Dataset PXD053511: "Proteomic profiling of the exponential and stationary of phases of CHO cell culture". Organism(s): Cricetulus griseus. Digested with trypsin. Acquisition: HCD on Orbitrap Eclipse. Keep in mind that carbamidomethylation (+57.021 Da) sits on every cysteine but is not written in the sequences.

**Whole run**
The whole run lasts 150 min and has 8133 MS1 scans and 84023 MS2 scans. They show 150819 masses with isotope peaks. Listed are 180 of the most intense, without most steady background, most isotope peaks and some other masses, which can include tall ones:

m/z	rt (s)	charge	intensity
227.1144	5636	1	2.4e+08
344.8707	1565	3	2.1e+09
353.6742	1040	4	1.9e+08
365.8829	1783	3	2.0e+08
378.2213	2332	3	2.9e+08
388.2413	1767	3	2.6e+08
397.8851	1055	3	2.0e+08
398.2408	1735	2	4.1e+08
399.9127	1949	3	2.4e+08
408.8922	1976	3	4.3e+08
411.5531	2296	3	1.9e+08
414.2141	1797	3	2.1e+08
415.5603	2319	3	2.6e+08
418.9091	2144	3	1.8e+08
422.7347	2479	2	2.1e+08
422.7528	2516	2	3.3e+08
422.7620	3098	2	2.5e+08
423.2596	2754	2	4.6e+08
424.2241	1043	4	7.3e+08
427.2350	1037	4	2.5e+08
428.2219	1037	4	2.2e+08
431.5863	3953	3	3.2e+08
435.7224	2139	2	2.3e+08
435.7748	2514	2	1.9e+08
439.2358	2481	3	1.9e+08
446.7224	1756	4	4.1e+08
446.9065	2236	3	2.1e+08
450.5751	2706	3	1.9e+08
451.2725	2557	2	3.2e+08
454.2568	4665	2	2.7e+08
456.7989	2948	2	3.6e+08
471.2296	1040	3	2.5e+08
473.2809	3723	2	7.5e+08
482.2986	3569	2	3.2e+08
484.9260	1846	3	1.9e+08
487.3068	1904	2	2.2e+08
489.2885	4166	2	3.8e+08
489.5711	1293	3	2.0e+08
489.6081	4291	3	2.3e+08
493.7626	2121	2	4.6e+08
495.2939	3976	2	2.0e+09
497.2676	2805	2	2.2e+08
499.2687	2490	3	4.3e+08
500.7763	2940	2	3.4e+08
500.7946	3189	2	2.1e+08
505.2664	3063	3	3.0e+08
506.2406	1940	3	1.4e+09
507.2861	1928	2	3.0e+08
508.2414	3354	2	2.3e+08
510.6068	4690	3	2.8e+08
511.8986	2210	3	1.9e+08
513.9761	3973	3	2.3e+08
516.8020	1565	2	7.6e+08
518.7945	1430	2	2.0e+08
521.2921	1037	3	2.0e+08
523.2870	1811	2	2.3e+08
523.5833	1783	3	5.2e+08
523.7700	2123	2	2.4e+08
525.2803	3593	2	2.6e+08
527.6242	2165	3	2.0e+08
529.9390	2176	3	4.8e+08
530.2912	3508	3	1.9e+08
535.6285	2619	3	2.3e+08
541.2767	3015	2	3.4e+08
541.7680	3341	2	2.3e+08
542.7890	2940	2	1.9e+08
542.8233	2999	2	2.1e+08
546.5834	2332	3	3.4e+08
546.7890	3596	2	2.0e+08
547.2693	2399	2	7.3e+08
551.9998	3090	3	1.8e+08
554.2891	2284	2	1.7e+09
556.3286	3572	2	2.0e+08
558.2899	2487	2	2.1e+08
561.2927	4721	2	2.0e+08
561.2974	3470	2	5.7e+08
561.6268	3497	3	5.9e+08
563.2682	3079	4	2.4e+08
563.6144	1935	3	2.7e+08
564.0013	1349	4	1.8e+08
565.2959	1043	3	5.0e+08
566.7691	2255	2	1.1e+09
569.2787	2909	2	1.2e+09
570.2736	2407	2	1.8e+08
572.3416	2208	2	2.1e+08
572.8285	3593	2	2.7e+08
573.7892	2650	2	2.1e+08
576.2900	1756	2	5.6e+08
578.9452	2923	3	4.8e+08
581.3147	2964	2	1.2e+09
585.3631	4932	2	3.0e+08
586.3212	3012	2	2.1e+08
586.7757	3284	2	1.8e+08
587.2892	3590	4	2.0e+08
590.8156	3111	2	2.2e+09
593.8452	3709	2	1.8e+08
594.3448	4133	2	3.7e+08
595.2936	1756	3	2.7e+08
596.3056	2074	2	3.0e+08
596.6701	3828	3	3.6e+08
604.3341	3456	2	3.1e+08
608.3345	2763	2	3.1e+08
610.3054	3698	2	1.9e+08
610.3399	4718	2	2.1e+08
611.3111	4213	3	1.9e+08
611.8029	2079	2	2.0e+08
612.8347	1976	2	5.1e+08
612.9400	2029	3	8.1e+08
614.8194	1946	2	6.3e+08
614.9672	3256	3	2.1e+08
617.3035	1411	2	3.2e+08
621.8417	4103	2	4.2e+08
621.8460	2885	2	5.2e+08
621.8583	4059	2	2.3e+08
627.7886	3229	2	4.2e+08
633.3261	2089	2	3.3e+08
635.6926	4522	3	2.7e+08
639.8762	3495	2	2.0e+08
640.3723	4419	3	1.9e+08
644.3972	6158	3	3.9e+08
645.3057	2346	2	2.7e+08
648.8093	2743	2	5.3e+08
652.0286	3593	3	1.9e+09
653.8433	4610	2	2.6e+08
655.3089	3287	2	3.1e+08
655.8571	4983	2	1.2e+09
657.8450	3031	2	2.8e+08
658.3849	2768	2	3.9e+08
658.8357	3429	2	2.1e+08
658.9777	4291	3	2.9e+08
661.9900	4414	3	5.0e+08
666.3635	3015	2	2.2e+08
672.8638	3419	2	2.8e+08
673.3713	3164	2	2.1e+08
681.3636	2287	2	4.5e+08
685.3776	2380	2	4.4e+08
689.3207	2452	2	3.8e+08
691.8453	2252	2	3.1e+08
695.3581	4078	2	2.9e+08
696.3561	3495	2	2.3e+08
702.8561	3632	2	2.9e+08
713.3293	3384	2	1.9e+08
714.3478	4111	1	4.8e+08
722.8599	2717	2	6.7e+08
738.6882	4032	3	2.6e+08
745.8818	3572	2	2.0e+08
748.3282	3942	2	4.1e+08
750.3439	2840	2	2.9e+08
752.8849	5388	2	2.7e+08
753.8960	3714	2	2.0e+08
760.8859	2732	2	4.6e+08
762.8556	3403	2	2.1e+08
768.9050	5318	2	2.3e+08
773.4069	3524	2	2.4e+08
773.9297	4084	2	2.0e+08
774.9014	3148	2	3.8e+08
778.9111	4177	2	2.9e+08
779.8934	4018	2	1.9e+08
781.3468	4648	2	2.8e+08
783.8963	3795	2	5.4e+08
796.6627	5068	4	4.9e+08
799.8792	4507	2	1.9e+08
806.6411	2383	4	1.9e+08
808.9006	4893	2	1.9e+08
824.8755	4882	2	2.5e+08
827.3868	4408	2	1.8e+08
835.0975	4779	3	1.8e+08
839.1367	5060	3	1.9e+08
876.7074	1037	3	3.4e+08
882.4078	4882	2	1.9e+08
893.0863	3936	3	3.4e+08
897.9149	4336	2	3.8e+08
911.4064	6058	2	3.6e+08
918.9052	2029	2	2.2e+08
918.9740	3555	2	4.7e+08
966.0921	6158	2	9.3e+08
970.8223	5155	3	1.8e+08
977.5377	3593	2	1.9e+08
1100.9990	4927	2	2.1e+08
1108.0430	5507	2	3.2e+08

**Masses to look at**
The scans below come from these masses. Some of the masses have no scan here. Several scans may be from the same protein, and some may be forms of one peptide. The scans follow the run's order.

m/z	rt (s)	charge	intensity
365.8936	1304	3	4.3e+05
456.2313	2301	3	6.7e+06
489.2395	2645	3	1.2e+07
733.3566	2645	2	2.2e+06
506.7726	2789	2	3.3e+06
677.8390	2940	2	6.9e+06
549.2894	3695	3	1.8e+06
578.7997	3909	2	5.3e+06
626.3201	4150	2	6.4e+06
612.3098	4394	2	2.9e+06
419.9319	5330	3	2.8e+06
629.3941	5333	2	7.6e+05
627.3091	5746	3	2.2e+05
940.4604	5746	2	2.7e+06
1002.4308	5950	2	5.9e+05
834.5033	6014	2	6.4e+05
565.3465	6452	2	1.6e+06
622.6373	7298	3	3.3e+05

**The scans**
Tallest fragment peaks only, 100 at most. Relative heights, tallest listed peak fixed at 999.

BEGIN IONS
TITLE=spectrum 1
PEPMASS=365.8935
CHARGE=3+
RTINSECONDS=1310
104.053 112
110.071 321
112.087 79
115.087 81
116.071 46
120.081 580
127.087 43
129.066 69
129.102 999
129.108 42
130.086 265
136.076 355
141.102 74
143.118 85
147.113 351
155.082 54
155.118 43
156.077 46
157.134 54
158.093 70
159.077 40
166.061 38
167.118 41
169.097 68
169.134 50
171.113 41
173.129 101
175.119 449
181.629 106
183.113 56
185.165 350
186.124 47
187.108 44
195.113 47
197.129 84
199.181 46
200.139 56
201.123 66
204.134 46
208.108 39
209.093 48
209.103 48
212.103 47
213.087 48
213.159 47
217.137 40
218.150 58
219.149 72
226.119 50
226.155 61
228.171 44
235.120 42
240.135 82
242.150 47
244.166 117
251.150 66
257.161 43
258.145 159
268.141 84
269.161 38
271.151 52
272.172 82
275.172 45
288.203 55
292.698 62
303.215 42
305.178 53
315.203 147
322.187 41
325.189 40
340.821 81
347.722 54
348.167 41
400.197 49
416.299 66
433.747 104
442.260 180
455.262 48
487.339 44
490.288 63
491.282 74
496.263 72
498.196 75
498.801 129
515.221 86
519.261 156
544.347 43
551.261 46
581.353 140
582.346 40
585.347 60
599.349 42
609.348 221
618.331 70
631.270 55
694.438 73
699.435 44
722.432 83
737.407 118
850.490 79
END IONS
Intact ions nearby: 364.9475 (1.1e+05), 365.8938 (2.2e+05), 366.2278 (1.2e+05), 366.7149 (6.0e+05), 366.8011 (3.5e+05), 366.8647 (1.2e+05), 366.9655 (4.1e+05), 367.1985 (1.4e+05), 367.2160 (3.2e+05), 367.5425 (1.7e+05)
Possible identities: no reliable match

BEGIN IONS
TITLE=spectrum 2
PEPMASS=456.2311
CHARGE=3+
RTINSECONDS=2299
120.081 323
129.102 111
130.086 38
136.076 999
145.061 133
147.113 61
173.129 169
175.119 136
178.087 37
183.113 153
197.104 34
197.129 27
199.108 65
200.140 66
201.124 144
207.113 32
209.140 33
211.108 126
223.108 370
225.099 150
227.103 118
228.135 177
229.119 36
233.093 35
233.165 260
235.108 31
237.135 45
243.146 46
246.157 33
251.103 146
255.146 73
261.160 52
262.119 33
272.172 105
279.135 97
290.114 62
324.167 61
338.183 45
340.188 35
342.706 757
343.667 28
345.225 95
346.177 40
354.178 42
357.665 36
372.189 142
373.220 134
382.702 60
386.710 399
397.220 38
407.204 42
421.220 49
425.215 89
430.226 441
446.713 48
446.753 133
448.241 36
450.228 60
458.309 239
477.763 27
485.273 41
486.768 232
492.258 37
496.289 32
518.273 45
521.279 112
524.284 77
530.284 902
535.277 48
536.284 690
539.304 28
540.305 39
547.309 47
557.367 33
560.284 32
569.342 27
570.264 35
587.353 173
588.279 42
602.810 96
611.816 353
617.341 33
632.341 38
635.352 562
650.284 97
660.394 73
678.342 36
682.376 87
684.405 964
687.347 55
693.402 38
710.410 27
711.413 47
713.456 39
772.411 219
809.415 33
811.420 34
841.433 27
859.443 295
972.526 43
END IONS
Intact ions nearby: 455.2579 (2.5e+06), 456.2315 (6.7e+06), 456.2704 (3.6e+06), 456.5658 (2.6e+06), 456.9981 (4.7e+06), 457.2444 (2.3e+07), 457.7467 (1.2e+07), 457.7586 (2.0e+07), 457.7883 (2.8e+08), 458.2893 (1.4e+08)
Possible identities:
- GSYSLSHVYTPR (99%)
Protein: Beta-hexosaminidase (A0A8C2MQK0)
Assignments:
mz,ion
136.076,imm. Y
145.061,b2
173.129,internal SL-CO
175.119,y1
183.113,internal SL-H2O
197.104,internal SH-CO
199.108,internal TP
201.124,internal SL
209.140,internal HV-CO
223.108,internal SY-CO
225.099,internal SH
233.093,internal SY-H2O
237.135,internal HV
251.103,internal SY
255.146,y2-NH3
272.172,y2
290.114,b3-H2O
324.167,internal SHV
338.183,internal LSH
357.665,b7-H2O 2+
373.220,y3
386.710,y6 2+
421.220,y7-H2O 2+
425.215,internal SLSH
430.226,y7 2+
450.228,prec-H2O 3+
477.763,y8-H2O 2+
486.768,y8 2+
518.273,y4-H2O
521.279,y9-H2O 2+
530.284,y9 2+
536.284,y4
602.810,y10-H2O 2+
611.816,y10 2+
617.341,y5-H2O
635.352,y5
772.411,y6
841.433,y7-H2O
859.443,y7
972.526,y8
Probably mixed in: LNPEIVAR (2+), giving b2 228.135, y2 246.157, y3 345.225, y4 458.309, y5 587.353, y6 684.405

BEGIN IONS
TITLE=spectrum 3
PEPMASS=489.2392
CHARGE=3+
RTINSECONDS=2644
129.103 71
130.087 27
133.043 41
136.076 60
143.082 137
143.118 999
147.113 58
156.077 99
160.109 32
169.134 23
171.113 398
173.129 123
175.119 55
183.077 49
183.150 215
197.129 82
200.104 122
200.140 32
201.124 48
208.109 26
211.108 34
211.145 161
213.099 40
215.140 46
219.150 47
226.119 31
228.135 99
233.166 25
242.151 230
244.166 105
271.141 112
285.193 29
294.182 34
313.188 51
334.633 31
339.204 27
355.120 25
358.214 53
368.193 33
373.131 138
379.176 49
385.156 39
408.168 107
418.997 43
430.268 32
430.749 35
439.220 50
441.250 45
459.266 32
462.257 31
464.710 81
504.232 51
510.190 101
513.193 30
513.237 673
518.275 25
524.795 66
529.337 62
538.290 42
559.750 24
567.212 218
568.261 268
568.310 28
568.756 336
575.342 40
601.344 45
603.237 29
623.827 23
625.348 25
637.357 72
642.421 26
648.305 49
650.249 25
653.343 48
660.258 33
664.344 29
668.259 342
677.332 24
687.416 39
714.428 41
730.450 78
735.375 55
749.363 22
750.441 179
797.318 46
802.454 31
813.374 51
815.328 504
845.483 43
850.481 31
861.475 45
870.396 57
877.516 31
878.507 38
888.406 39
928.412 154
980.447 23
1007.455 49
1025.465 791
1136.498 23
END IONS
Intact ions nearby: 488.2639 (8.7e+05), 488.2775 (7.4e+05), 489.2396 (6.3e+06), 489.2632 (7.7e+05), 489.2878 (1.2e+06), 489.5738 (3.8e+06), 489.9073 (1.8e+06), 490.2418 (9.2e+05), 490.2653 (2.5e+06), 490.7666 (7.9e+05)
Possible identities:
- GIAAQPLFTGHCGH (99%)
Protein: Beta-hexosaminidase (A0A8C2MQK0)
Assignments:
mz,ion
133.043,imm. C(cam)
143.082,internal AA
143.118,a2
156.077,y1
171.113,b2
183.150,internal PL-CO
200.104,internal AQ
211.145,internal PL
213.099,y2
226.119,internal QP
242.151,b3
271.141,internal AAQ
285.193,a4
313.188,b4
334.633,y6 2+
339.204,internal QPL
355.120,y3-H2O
358.214,internal PLF
368.193,internal AAQP
373.131,y3
408.168,y7 2+
441.250,b5
464.710,y8 2+
504.232,y9-H2O 2+
510.190,y4
513.237,y9 2+
567.212,y5
568.261,y10-H2O 2+
568.756,y10-NH3 2+
648.305,y12 2+
650.249,y6-H2O
653.343,internal PLFTGH
668.259,y6
797.318,y7-H2O
815.328,y7
928.412,y8
1007.455,y9-H2O
1025.465,y9
1136.498,y10-NH3

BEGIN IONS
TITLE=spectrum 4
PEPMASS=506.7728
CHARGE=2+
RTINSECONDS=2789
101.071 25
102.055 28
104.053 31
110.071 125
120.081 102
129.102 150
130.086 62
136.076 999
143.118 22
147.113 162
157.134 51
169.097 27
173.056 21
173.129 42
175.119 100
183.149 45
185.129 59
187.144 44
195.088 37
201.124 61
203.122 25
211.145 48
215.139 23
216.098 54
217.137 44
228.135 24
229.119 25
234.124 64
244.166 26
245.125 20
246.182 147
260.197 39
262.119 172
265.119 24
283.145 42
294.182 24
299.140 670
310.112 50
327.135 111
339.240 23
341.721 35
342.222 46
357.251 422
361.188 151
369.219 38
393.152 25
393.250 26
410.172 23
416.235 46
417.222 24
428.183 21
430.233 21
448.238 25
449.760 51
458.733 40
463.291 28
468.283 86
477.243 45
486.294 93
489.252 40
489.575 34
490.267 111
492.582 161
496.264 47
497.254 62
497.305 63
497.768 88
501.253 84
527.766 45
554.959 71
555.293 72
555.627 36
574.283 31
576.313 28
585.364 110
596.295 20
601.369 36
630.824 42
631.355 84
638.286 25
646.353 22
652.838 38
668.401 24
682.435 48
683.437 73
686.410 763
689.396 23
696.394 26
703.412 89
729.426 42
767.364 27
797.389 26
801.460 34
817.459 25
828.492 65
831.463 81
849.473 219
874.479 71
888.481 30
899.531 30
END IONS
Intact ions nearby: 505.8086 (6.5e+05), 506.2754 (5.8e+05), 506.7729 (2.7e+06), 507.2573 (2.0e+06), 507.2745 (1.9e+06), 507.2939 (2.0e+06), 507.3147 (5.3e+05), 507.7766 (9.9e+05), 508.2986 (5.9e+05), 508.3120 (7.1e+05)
Possible identities:
- YYTVEPLK (99%)
Protein: Beta-hexosaminidase (A0A8C2MQK0)
Assignments:
mz,ion
102.055,imm. E
129.102,y1-H2O
130.086,y1-NH3
136.076,imm. Y
147.113,y1
173.129,internal TV-CO
183.149,internal PL-CO
201.124,internal TV
211.145,internal PL
229.119,internal VE
260.197,y2
265.119,internal YT
299.140,a2
327.135,b2
339.240,y3-H2O
357.251,y3
410.172,b3-H2O
416.235,y7-H2O 2+
428.183,b3
468.283,y4-H2O
486.294,y4
497.768,prec-H2O 2+
585.364,y5
638.286,b5-H2O
668.401,y6-H2O
686.410,y6
831.463,y7-H2O
849.473,y7
Probably mixed in: LAVQNLVQK (2+), giving b2 185.129, y5 601.369, y6 729.426, y7 828.492, y8 899.531

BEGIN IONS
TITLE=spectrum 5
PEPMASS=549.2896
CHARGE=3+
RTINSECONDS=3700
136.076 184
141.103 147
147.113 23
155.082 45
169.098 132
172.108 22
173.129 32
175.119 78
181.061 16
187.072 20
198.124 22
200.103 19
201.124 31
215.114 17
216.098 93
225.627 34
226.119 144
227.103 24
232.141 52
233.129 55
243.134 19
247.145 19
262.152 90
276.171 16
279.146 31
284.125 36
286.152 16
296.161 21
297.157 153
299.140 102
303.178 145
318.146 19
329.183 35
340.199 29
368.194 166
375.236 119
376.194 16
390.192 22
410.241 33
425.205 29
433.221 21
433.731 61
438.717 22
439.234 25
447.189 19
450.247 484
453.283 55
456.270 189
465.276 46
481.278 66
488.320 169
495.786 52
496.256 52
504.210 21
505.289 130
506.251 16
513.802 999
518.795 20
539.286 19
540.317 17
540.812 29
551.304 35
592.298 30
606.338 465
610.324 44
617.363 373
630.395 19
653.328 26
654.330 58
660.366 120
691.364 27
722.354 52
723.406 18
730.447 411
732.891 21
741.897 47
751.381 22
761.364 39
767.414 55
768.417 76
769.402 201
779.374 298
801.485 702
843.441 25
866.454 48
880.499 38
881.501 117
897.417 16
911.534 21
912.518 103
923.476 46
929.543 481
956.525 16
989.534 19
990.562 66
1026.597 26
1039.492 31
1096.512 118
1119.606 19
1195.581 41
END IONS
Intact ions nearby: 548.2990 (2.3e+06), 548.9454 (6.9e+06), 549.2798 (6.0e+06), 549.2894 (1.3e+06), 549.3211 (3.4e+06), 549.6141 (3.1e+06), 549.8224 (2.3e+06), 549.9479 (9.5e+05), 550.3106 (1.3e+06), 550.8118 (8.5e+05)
Relative to scan 4, the neutral mass is about 633.32 Da heavier. Recurring here: scan 4's y1. Moved by the same mass: that scan's y3 to 990.562 (y9 here), y4 to 1119.606 (y10 here).
Possible identities:
- YYTVEPLKFDGSVK (90%)
Protein: Beta-hexosaminidase (A0A8C2MQK0)
Assignments:
mz,ion
136.076,imm. Y
147.113,y1
299.140,a2
495.786,y9 2+
551.304,y10-H2O 2+
660.366,y12 2+
732.891,y13-H2O 2+
741.897,y13 2+
990.562,y9
1119.606,y10
Probably mixed in: KFYGPEGPYGVFAGR (3+), giving y1 175.119, y2 232.141, b2 276.171, y3 303.178, b3 439.234, y4 450.247, b4 496.256, y6 606.338, b6 722.354, y7 769.402, b7 779.374, y8 866.454, y9 923.476, b9 1039.492, b10 1096.512, b11 1195.581

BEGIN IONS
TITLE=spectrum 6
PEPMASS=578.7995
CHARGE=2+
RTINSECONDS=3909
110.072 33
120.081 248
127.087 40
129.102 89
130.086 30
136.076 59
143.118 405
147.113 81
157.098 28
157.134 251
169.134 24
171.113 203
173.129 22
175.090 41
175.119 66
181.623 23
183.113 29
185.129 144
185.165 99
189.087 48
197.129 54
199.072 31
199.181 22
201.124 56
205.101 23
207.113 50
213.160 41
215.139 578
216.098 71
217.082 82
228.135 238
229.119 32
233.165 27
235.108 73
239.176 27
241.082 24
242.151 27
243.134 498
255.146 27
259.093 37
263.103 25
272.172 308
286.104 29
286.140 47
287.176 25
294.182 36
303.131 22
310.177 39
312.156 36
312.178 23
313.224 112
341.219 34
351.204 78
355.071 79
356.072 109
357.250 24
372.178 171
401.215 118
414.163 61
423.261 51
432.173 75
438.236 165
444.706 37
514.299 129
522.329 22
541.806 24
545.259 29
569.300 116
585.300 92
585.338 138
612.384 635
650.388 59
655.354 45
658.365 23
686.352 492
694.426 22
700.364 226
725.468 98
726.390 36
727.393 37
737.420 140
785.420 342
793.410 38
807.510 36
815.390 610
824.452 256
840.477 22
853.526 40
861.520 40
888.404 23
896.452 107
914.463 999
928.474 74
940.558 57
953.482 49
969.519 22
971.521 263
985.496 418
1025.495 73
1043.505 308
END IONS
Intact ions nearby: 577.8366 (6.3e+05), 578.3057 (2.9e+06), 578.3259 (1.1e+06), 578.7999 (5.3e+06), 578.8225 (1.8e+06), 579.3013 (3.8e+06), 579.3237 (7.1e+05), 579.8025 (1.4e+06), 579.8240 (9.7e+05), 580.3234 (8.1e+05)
Possible identities:
- LEEVTFSGFK (99%)
Protein: Beta-hexosaminidase (A0A8C2MQK0)
Assignments:
mz,ion
120.081,imm. F
129.102,y1-H2O
130.086,y1-NH3
147.113,y1
215.139,a2
243.134,b2
294.182,y2
351.204,y3
372.178,b3
438.236,y4
585.300,y5
686.352,y6
785.420,y7
896.452,y8-H2O
914.463,y8
1025.495,y9-H2O
1043.505,y9
Probably mixed in: ALFSSGAVLYK (2+), giving b2 185.129, y2 310.177, y3 423.261, y4 522.329, y6 650.388, y7 737.420, y8 824.452, y9 971.521

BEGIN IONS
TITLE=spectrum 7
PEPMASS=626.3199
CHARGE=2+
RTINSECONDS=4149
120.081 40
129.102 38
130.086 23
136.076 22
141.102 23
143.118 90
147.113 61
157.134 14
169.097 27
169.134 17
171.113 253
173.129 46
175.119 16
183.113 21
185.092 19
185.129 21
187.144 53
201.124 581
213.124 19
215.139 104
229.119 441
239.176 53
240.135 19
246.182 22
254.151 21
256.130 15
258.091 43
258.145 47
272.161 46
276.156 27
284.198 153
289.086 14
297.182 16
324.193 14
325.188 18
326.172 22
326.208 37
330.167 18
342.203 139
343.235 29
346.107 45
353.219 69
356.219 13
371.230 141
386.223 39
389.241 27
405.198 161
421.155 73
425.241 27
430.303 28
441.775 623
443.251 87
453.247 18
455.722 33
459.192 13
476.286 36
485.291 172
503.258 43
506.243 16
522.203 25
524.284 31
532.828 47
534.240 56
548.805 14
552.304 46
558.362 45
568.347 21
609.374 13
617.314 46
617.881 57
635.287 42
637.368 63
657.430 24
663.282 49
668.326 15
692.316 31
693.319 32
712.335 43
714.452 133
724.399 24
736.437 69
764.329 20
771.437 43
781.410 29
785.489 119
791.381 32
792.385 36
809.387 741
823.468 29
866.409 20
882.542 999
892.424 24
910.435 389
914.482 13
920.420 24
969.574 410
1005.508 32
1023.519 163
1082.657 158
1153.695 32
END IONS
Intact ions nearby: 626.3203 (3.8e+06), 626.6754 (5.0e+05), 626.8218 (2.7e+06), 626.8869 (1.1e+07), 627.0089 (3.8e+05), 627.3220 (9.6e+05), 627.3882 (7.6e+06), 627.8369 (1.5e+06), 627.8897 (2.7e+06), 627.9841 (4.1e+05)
Possible identities:
- DLLTPCYIEK (99%)
Protein: Beta-hexosaminidase (A0A8C2MQK0)
Assignments:
mz,ion
129.102,y1-H2O
130.086,y1-NH3
136.076,imm. Y
147.113,y1
201.124,a2
229.119,b2
258.145,y2-H2O
276.156,y2
324.193,b3-H2O
342.203,b3
371.230,y3-H2O
389.241,y3
405.198,y6 2+
421.155,internal PCY
425.241,b4-H2O
443.251,b4
455.722,y7 2+
503.258,y8-H2O 2+
522.203,internal TPCY
534.240,internal PCYI
552.304,y4
617.314,prec-H2O 2+
663.282,internal PCYIE
712.335,y5
791.381,y6-H2O
809.387,y6
892.424,y7-H2O
910.435,y7
1005.508,y8-H2O
1023.519,y8

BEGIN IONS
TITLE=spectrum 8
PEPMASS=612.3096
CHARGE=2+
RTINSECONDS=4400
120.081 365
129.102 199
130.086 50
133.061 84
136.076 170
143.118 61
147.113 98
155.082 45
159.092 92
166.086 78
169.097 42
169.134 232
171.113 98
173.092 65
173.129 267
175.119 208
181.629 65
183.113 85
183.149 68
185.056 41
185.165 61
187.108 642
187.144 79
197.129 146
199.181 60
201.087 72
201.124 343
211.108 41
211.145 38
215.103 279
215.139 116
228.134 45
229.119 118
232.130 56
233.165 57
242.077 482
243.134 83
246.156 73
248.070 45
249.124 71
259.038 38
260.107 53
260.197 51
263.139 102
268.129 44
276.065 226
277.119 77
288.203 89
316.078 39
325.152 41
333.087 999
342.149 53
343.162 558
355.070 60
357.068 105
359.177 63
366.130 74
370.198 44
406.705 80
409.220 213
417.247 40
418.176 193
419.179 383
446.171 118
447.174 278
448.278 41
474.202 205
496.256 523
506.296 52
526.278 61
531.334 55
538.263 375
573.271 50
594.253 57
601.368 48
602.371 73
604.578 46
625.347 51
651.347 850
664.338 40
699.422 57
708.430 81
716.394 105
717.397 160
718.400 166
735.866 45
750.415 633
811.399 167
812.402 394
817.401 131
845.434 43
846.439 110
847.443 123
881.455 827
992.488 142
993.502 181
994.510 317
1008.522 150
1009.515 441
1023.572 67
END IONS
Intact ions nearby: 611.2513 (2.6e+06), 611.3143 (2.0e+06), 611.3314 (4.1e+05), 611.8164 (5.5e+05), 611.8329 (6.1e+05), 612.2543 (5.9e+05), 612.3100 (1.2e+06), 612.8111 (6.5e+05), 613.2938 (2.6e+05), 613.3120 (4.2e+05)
Possible identities:
- DVQMVLEYAR (99%)
Protein: Beta-hexosaminidase (A0A8C2MQK0)
Assignments:
mz,ion
136.076,imm. Y
175.119,y1
187.108,a2
215.103,b2
246.156,y2
325.152,b3-H2O
343.162,b3
359.177,internal VQM
409.220,y3
474.202,b4
496.256,y8-H2O 2+
538.263,y4
573.271,b5
651.347,y5
750.415,y6
881.455,y7
992.488,y8-NH3
1009.515,y8
Probably mixed in: EVFEDALEIR (2+), giving b2 229.119, y2 288.203, y3 417.247, y5 601.368, y6 716.394, y7 845.434

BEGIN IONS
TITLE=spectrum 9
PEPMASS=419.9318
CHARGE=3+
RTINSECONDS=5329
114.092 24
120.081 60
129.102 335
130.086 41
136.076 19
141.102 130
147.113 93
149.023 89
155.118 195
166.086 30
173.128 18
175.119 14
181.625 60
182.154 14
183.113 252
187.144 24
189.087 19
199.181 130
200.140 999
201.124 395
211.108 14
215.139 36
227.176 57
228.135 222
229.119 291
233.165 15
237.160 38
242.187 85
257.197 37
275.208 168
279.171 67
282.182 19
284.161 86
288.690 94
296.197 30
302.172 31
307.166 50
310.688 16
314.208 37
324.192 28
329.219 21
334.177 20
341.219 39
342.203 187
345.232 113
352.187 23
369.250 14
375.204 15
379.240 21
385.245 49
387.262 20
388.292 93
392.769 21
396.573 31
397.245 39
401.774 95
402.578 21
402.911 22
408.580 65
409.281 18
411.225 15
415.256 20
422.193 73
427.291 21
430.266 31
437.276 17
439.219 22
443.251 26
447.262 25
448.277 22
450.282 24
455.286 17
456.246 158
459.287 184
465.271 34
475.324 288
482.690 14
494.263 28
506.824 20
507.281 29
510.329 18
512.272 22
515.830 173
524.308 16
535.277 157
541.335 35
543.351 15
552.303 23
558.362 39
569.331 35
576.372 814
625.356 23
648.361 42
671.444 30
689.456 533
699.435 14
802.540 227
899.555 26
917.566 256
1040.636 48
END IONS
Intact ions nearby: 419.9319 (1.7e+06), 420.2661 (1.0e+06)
Possible identities:
- NILDIITSLKK (99%)
Protein: Beta-hexosaminidase (A0A8C2MQK0)
Assignments:
mz,ion
129.102,y1-H2O
130.086,y1-NH3
147.113,y1
173.128,internal SL-CO
183.113,internal SL-H2O
187.144,internal IT-CO
189.087,internal TS
199.181,internal IL-CO
200.140,a2
201.124,internal SL
211.108,b2-NH3
215.139,internal IT
227.176,internal IL
228.135,b2
229.119,internal LD
242.187,internal LK
257.197,y2-H2O
275.208,y2
284.161,internal ITS-H2O
288.690,y5 2+
302.172,internal ITS
324.192,b3-NH3
329.219,internal SLK
341.219,b3
342.203,internal ILD
345.232,y6 2+
388.292,y3
392.769,y7-H2O 2+
401.774,y7 2+
415.256,internal IITS
430.266,internal TSLK
439.219,b4-NH3
443.251,internal DIIT
450.282,y8-H2O 2+
455.286,internal ILDI
456.246,b4
459.287,y8 2+
475.324,y4
506.824,y9-H2O 2+
515.830,y9 2+
541.335,a5
552.303,b5-NH3
558.362,y5-H2O
569.331,b5
576.372,y5
671.444,y6-H2O
689.456,y6
802.540,y7
899.555,y8-H2O
917.566,y8

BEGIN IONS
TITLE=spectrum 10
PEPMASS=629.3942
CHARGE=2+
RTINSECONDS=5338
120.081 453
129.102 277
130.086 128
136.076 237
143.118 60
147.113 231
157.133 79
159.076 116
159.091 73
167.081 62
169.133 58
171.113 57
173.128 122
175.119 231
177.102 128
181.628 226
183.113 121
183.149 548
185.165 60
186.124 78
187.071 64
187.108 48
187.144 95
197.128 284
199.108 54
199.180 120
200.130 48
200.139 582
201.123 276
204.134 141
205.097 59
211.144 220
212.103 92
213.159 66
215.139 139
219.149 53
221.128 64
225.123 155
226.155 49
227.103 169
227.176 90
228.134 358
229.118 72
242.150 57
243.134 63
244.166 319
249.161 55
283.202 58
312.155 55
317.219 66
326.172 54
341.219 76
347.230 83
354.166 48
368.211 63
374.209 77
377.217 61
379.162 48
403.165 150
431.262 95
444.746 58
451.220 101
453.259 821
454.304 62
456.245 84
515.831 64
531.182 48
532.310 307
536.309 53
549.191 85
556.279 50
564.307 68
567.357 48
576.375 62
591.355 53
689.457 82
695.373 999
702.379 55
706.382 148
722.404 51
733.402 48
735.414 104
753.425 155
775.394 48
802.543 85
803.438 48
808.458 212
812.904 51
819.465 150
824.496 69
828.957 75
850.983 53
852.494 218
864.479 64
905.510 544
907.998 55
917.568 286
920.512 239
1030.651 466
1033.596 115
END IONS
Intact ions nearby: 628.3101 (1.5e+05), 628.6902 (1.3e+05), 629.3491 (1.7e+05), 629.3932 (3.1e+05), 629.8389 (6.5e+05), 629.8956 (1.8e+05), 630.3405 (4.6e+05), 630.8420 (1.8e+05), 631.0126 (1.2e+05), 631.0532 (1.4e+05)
Same neutral mass as scan 9, in a different charge state and at about the same time. The peaks in common include that scan's b3, b4, y1, y5, y6, y7, y8 and y9 2+.
Possible identities:
- NILDIITSLKK (99%)
Protein: Beta-hexosaminidase (A0A8C2MQK0)
Assignments:
mz,ion
129.102,y1-H2O
130.086,y1-NH3
147.113,y1
200.139,a2
228.134,b2
341.219,b3
456.245,b4
515.831,y9 2+
576.375,y5
689.457,y6
802.543,y7
917.568,y8
1030.651,y9

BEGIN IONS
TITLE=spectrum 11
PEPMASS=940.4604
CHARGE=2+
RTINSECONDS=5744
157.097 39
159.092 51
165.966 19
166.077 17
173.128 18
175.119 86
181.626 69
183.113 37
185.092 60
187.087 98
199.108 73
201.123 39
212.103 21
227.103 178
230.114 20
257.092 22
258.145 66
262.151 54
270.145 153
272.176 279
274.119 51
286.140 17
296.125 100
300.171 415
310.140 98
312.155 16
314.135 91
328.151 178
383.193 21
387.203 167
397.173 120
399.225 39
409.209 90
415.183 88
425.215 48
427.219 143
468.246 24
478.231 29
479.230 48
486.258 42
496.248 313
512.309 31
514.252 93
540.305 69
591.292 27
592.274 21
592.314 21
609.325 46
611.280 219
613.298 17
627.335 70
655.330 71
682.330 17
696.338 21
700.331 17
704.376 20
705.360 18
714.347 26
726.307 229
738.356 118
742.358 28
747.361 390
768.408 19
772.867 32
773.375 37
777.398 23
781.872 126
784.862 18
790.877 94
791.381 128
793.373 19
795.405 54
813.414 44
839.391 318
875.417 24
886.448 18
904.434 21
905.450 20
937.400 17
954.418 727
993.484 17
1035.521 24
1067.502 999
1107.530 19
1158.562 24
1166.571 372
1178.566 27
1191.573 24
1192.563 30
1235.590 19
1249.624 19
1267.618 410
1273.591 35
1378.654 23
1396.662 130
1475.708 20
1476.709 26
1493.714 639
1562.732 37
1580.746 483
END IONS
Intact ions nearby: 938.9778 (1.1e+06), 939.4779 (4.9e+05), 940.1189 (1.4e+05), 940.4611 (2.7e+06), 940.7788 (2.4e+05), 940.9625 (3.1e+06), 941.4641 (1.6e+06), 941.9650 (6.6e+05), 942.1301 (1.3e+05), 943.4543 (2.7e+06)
Possible identities:
- LWSPETVIDIDDAYSR (99%)
Protein: Beta-hexosaminidase (A0A8C2MQK0)
Assignments:
mz,ion
157.097,internal SP-CO
159.092,imm. W
173.128,internal TV-CO
175.119,y1
183.113,internal TV-H2O
185.092,internal SP
199.108,internal PE-CO
201.123,internal TV
227.103,internal PE
262.151,y2
272.176,a2
274.119,internal WS
296.125,internal SPE-H2O
300.171,b2
310.140,internal PET-H2O
314.135,internal SPE
328.151,internal PET
387.203,b3
415.183,internal SPET
425.215,y3
427.219,internal PETV
479.230,y4-NH3
496.248,y4
540.305,internal PETVI
611.280,y5
613.298,b5
655.330,internal PETVID
696.338,b6-H2O
714.347,b6
726.307,y6
738.356,y13-H2O 2+
747.361,y13 2+
781.872,y14-H2O 2+
790.877,y14 2+
791.381,y14 2+ isotope
795.405,b7-H2O
813.414,b7
839.391,y7
937.400,y8-NH3
954.418,y8
1067.502,y9
1166.571,y10
1267.618,y11
1378.654,y12-H2O
1396.662,y12
1475.708,y13-H2O
1476.709,y13-H2O isotope
1493.714,y13
1562.732,y14-H2O
1580.746,y14

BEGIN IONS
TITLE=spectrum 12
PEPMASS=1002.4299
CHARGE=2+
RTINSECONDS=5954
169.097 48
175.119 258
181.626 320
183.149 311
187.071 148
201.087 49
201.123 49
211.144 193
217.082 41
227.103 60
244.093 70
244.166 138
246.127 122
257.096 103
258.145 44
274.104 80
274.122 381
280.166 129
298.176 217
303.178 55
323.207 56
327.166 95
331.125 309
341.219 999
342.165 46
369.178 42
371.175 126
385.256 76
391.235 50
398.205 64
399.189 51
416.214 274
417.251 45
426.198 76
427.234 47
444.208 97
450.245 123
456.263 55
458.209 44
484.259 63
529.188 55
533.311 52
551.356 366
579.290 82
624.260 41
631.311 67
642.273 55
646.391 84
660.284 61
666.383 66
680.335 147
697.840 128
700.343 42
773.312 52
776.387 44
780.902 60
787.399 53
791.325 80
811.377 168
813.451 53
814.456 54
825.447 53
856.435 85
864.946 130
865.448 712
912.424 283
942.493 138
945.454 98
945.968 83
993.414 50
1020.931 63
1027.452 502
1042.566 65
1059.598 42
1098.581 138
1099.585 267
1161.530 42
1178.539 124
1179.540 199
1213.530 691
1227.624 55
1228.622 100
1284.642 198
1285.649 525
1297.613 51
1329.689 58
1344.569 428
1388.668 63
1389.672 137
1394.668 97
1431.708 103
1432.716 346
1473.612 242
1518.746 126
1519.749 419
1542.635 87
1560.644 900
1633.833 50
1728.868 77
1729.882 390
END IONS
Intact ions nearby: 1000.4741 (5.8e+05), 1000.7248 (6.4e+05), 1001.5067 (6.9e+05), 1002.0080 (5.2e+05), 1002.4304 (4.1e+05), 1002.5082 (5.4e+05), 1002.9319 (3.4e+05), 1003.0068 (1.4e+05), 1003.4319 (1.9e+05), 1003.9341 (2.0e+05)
Possible identities:
- SGEGISEMWDTMTEFQR (99%)
Protein: Methylmalonic aciduria (cobalamin deficiency) type A (Mmaa, G3H9G9)
Assignments:
mz,ion
175.119,y1
244.093,internal GEG
258.145,internal GIS
274.104,b3
303.178,y2
331.125,b4
416.214,a5
426.198,b5-H2O
444.208,b5
450.245,y3
579.290,y4
642.273,b7-H2O
660.284,b7
680.335,y5
773.312,b8-H2O
791.325,b8
811.377,y6
912.424,y7
993.414,prec-H2O 2+
1027.452,y8
1213.530,y9
1344.569,y10
1473.612,y11
1542.635,y12-H2O
1560.644,y12
Probably mixed in: LCPLSFGEGVEFDPLPPK (2+), giving y2 244.166, b2 274.122, y3 341.219, b3 371.175, b4 484.259, y5 551.356, y6 666.383, y7 813.451, y8 942.493, y10 1098.581, y11 1227.624, y12 1284.642, y13 1431.708, y14 1518.746

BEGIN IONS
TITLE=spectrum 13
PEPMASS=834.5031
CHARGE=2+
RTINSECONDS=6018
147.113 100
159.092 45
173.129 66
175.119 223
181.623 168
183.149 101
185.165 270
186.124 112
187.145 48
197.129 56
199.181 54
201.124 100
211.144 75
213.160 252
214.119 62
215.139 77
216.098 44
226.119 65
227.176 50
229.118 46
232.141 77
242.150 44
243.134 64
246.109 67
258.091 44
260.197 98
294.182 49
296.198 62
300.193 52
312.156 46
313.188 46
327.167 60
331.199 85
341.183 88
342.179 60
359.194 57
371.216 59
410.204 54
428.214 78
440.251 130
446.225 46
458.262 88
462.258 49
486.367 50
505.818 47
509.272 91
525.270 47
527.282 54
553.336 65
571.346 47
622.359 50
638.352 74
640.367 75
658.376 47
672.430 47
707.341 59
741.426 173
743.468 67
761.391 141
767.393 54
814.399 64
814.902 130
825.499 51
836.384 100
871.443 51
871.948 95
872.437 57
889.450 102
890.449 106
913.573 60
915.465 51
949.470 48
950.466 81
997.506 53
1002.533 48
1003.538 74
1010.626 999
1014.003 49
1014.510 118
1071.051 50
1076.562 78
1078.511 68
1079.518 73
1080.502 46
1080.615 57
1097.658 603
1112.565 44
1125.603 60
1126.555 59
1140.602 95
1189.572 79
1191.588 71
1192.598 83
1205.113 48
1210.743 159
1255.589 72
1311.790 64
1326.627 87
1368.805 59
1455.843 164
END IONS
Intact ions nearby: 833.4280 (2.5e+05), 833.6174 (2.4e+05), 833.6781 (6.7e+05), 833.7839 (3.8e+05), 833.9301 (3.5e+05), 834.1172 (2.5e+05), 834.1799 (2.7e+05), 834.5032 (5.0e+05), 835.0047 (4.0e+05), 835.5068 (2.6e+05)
Possible identities:
- VLSGTLSPGLAADLLLK (99%)
Protein: Methylmalonic aciduria (cobalamin deficiency) type A (Mmaa, G3H9G9)
Assignments:
mz,ion
147.113,y1
185.165,a2
213.160,b2
242.150,internal GLA
246.109,internal SGT
260.197,y2
300.193,b3
313.188,internal GLAA
359.194,internal LSGT
440.251,b5-H2O
458.262,b5
486.367,y4
505.818,y10 2+
525.270,internal PGLAAD
553.336,b6-H2O
571.346,b6
640.367,b7-H2O
658.376,b7
672.430,y6
743.468,y7
825.499,prec-H2O 2+
913.573,y9
1010.626,y10
1097.658,y11
1210.743,y12
1311.790,y13
1368.805,y14
1455.843,y15

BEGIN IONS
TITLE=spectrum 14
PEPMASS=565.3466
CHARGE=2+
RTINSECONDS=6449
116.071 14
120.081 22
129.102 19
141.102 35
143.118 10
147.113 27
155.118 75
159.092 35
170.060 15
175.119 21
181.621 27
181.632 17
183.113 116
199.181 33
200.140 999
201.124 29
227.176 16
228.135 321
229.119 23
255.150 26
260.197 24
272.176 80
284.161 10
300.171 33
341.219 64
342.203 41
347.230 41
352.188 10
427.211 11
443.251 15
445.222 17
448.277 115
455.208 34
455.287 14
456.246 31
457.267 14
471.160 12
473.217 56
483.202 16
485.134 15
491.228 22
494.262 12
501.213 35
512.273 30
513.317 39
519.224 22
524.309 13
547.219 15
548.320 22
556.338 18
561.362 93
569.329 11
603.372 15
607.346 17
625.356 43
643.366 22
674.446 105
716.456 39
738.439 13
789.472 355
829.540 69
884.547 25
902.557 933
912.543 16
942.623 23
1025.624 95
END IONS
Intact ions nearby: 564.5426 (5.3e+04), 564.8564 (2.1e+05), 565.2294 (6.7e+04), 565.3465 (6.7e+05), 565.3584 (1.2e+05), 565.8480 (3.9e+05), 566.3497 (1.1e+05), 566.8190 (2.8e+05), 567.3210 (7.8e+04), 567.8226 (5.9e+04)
Against scan 9, the neutral mass is about 128.09 Da lighter. Recurring here: that scan's b2, b3, b4, b5 and y1. Moved by the same mass: that scan's y3 to 260.197 (y2 here), y4 to 347.230 (y3 here), y5 to 448.277 (y4 here), y6 to 561.362 (y5 here), y7 to 674.446 (y6 here).
Possible identities:
- NILDIITSLK (99%)
Protein: Beta-hexosaminidase (A0A8C2MQK0)
Assignments:
mz,ion
129.102,y1-H2O
147.113,y1
183.113,internal SL-H2O
199.181,internal IL-CO
200.140,a2
201.124,internal SL
227.176,internal IL
228.135,b2
229.119,internal LD
260.197,y2
272.176,y5-H2O 2+
341.219,b3
342.203,internal ILD
347.230,y3
443.251,internal DIIT
448.277,y4
455.287,internal ILDI
456.246,b4
556.338,prec-H2O 2+
561.362,y5
569.329,b5
674.446,y6
789.472,y7
884.547,y8-H2O
902.557,y8
Probably mixed in: WLIITELLK (2+), giving b2 300.171, y5 603.372, y6 716.456, y7 829.540, y8 942.623

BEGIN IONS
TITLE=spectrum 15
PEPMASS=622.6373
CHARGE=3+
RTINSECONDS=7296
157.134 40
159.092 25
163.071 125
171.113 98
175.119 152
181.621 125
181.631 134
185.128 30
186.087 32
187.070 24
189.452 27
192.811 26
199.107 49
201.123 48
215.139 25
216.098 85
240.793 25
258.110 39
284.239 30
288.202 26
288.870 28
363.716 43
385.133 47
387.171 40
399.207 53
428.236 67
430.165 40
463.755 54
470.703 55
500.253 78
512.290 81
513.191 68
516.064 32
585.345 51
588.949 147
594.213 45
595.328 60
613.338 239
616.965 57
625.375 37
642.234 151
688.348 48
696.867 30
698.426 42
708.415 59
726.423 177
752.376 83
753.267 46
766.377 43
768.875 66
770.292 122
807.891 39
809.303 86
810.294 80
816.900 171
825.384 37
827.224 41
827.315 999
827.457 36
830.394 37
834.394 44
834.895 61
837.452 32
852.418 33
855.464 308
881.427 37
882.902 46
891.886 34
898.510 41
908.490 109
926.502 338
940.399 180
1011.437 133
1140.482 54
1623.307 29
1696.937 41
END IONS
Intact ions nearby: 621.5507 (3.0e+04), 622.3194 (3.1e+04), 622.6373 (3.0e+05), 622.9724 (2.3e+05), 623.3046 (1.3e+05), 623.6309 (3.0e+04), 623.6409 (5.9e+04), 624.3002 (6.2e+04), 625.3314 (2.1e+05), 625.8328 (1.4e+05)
Possible identities:
- LWSPETVIDVDDAYSR (25%)
Protein: a variant or close relative of Beta-hexosaminidase (A0A8C2MQK0), if the peptide is right
Assignments:
mz,ion
159.092,imm. W
175.119,y1
470.703,y8 2+
616.965,prec-NH3 3+
908.490,b8-H2O
926.502,b8
940.399,y8

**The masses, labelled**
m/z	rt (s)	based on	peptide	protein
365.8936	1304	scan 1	no label	-
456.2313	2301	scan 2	GSYSLSHVYTPR	Beta-hexosaminidase (A0A8C2MQK0)
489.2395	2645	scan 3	GIAAQPLFTGHCGH	Beta-hexosaminidase (A0A8C2MQK0)
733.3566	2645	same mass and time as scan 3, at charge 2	GIAAQPLFTGHCGH	Beta-hexosaminidase (A0A8C2MQK0)
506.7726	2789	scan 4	YYTVEPLK	Beta-hexosaminidase (A0A8C2MQK0)
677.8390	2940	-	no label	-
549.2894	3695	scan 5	YYTVEPLKFDGSVK	Beta-hexosaminidase (A0A8C2MQK0)
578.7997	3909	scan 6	LEEVTFSGFK	Beta-hexosaminidase (A0A8C2MQK0)
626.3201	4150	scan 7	DLLTPCYIEK	Beta-hexosaminidase (A0A8C2MQK0)
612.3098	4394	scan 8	DVQMVLEYAR	Beta-hexosaminidase (A0A8C2MQK0)
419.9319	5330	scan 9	NILDIITSLKK	Beta-hexosaminidase (A0A8C2MQK0)
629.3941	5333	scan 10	NILDIITSLKK	Beta-hexosaminidase (A0A8C2MQK0)
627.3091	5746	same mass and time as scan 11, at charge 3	LWSPETVIDIDDAYSR	Beta-hexosaminidase (A0A8C2MQK0)
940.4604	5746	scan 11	LWSPETVIDIDDAYSR	Beta-hexosaminidase (A0A8C2MQK0)
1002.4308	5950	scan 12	SGEGISEMWDTMTEFQR	Mmaa
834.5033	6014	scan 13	VLSGTLSPGLAADLLLK	Mmaa
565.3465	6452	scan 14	NILDIITSLK	Beta-hexosaminidase (A0A8C2MQK0)
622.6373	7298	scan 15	LWSPETVIDVDDAYSR (only a guess)	a variant or close relative of Beta-hexosaminidase (A0A8C2MQK0), if the peptide is right

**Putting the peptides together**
- Scans 2, 3, 4, 5, 6, 7, 8, 9, 10, 11 and 14: 10 peptides of Beta-hexosaminidase (A0A8C2MQK0). These scans cover residues 239-260, 285-294, 371-381, 414-423, 444-457, 494-509 and 521-534 of its 534 residues. Scan 15 may belong here too.
- Scans 12 and 13: 2 peptides of Methylmalonic aciduria (cobalamin deficiency) type A (Mmaa, G3H9G9). These scans cover residues 333-349 and 398-414 of its 420 residues.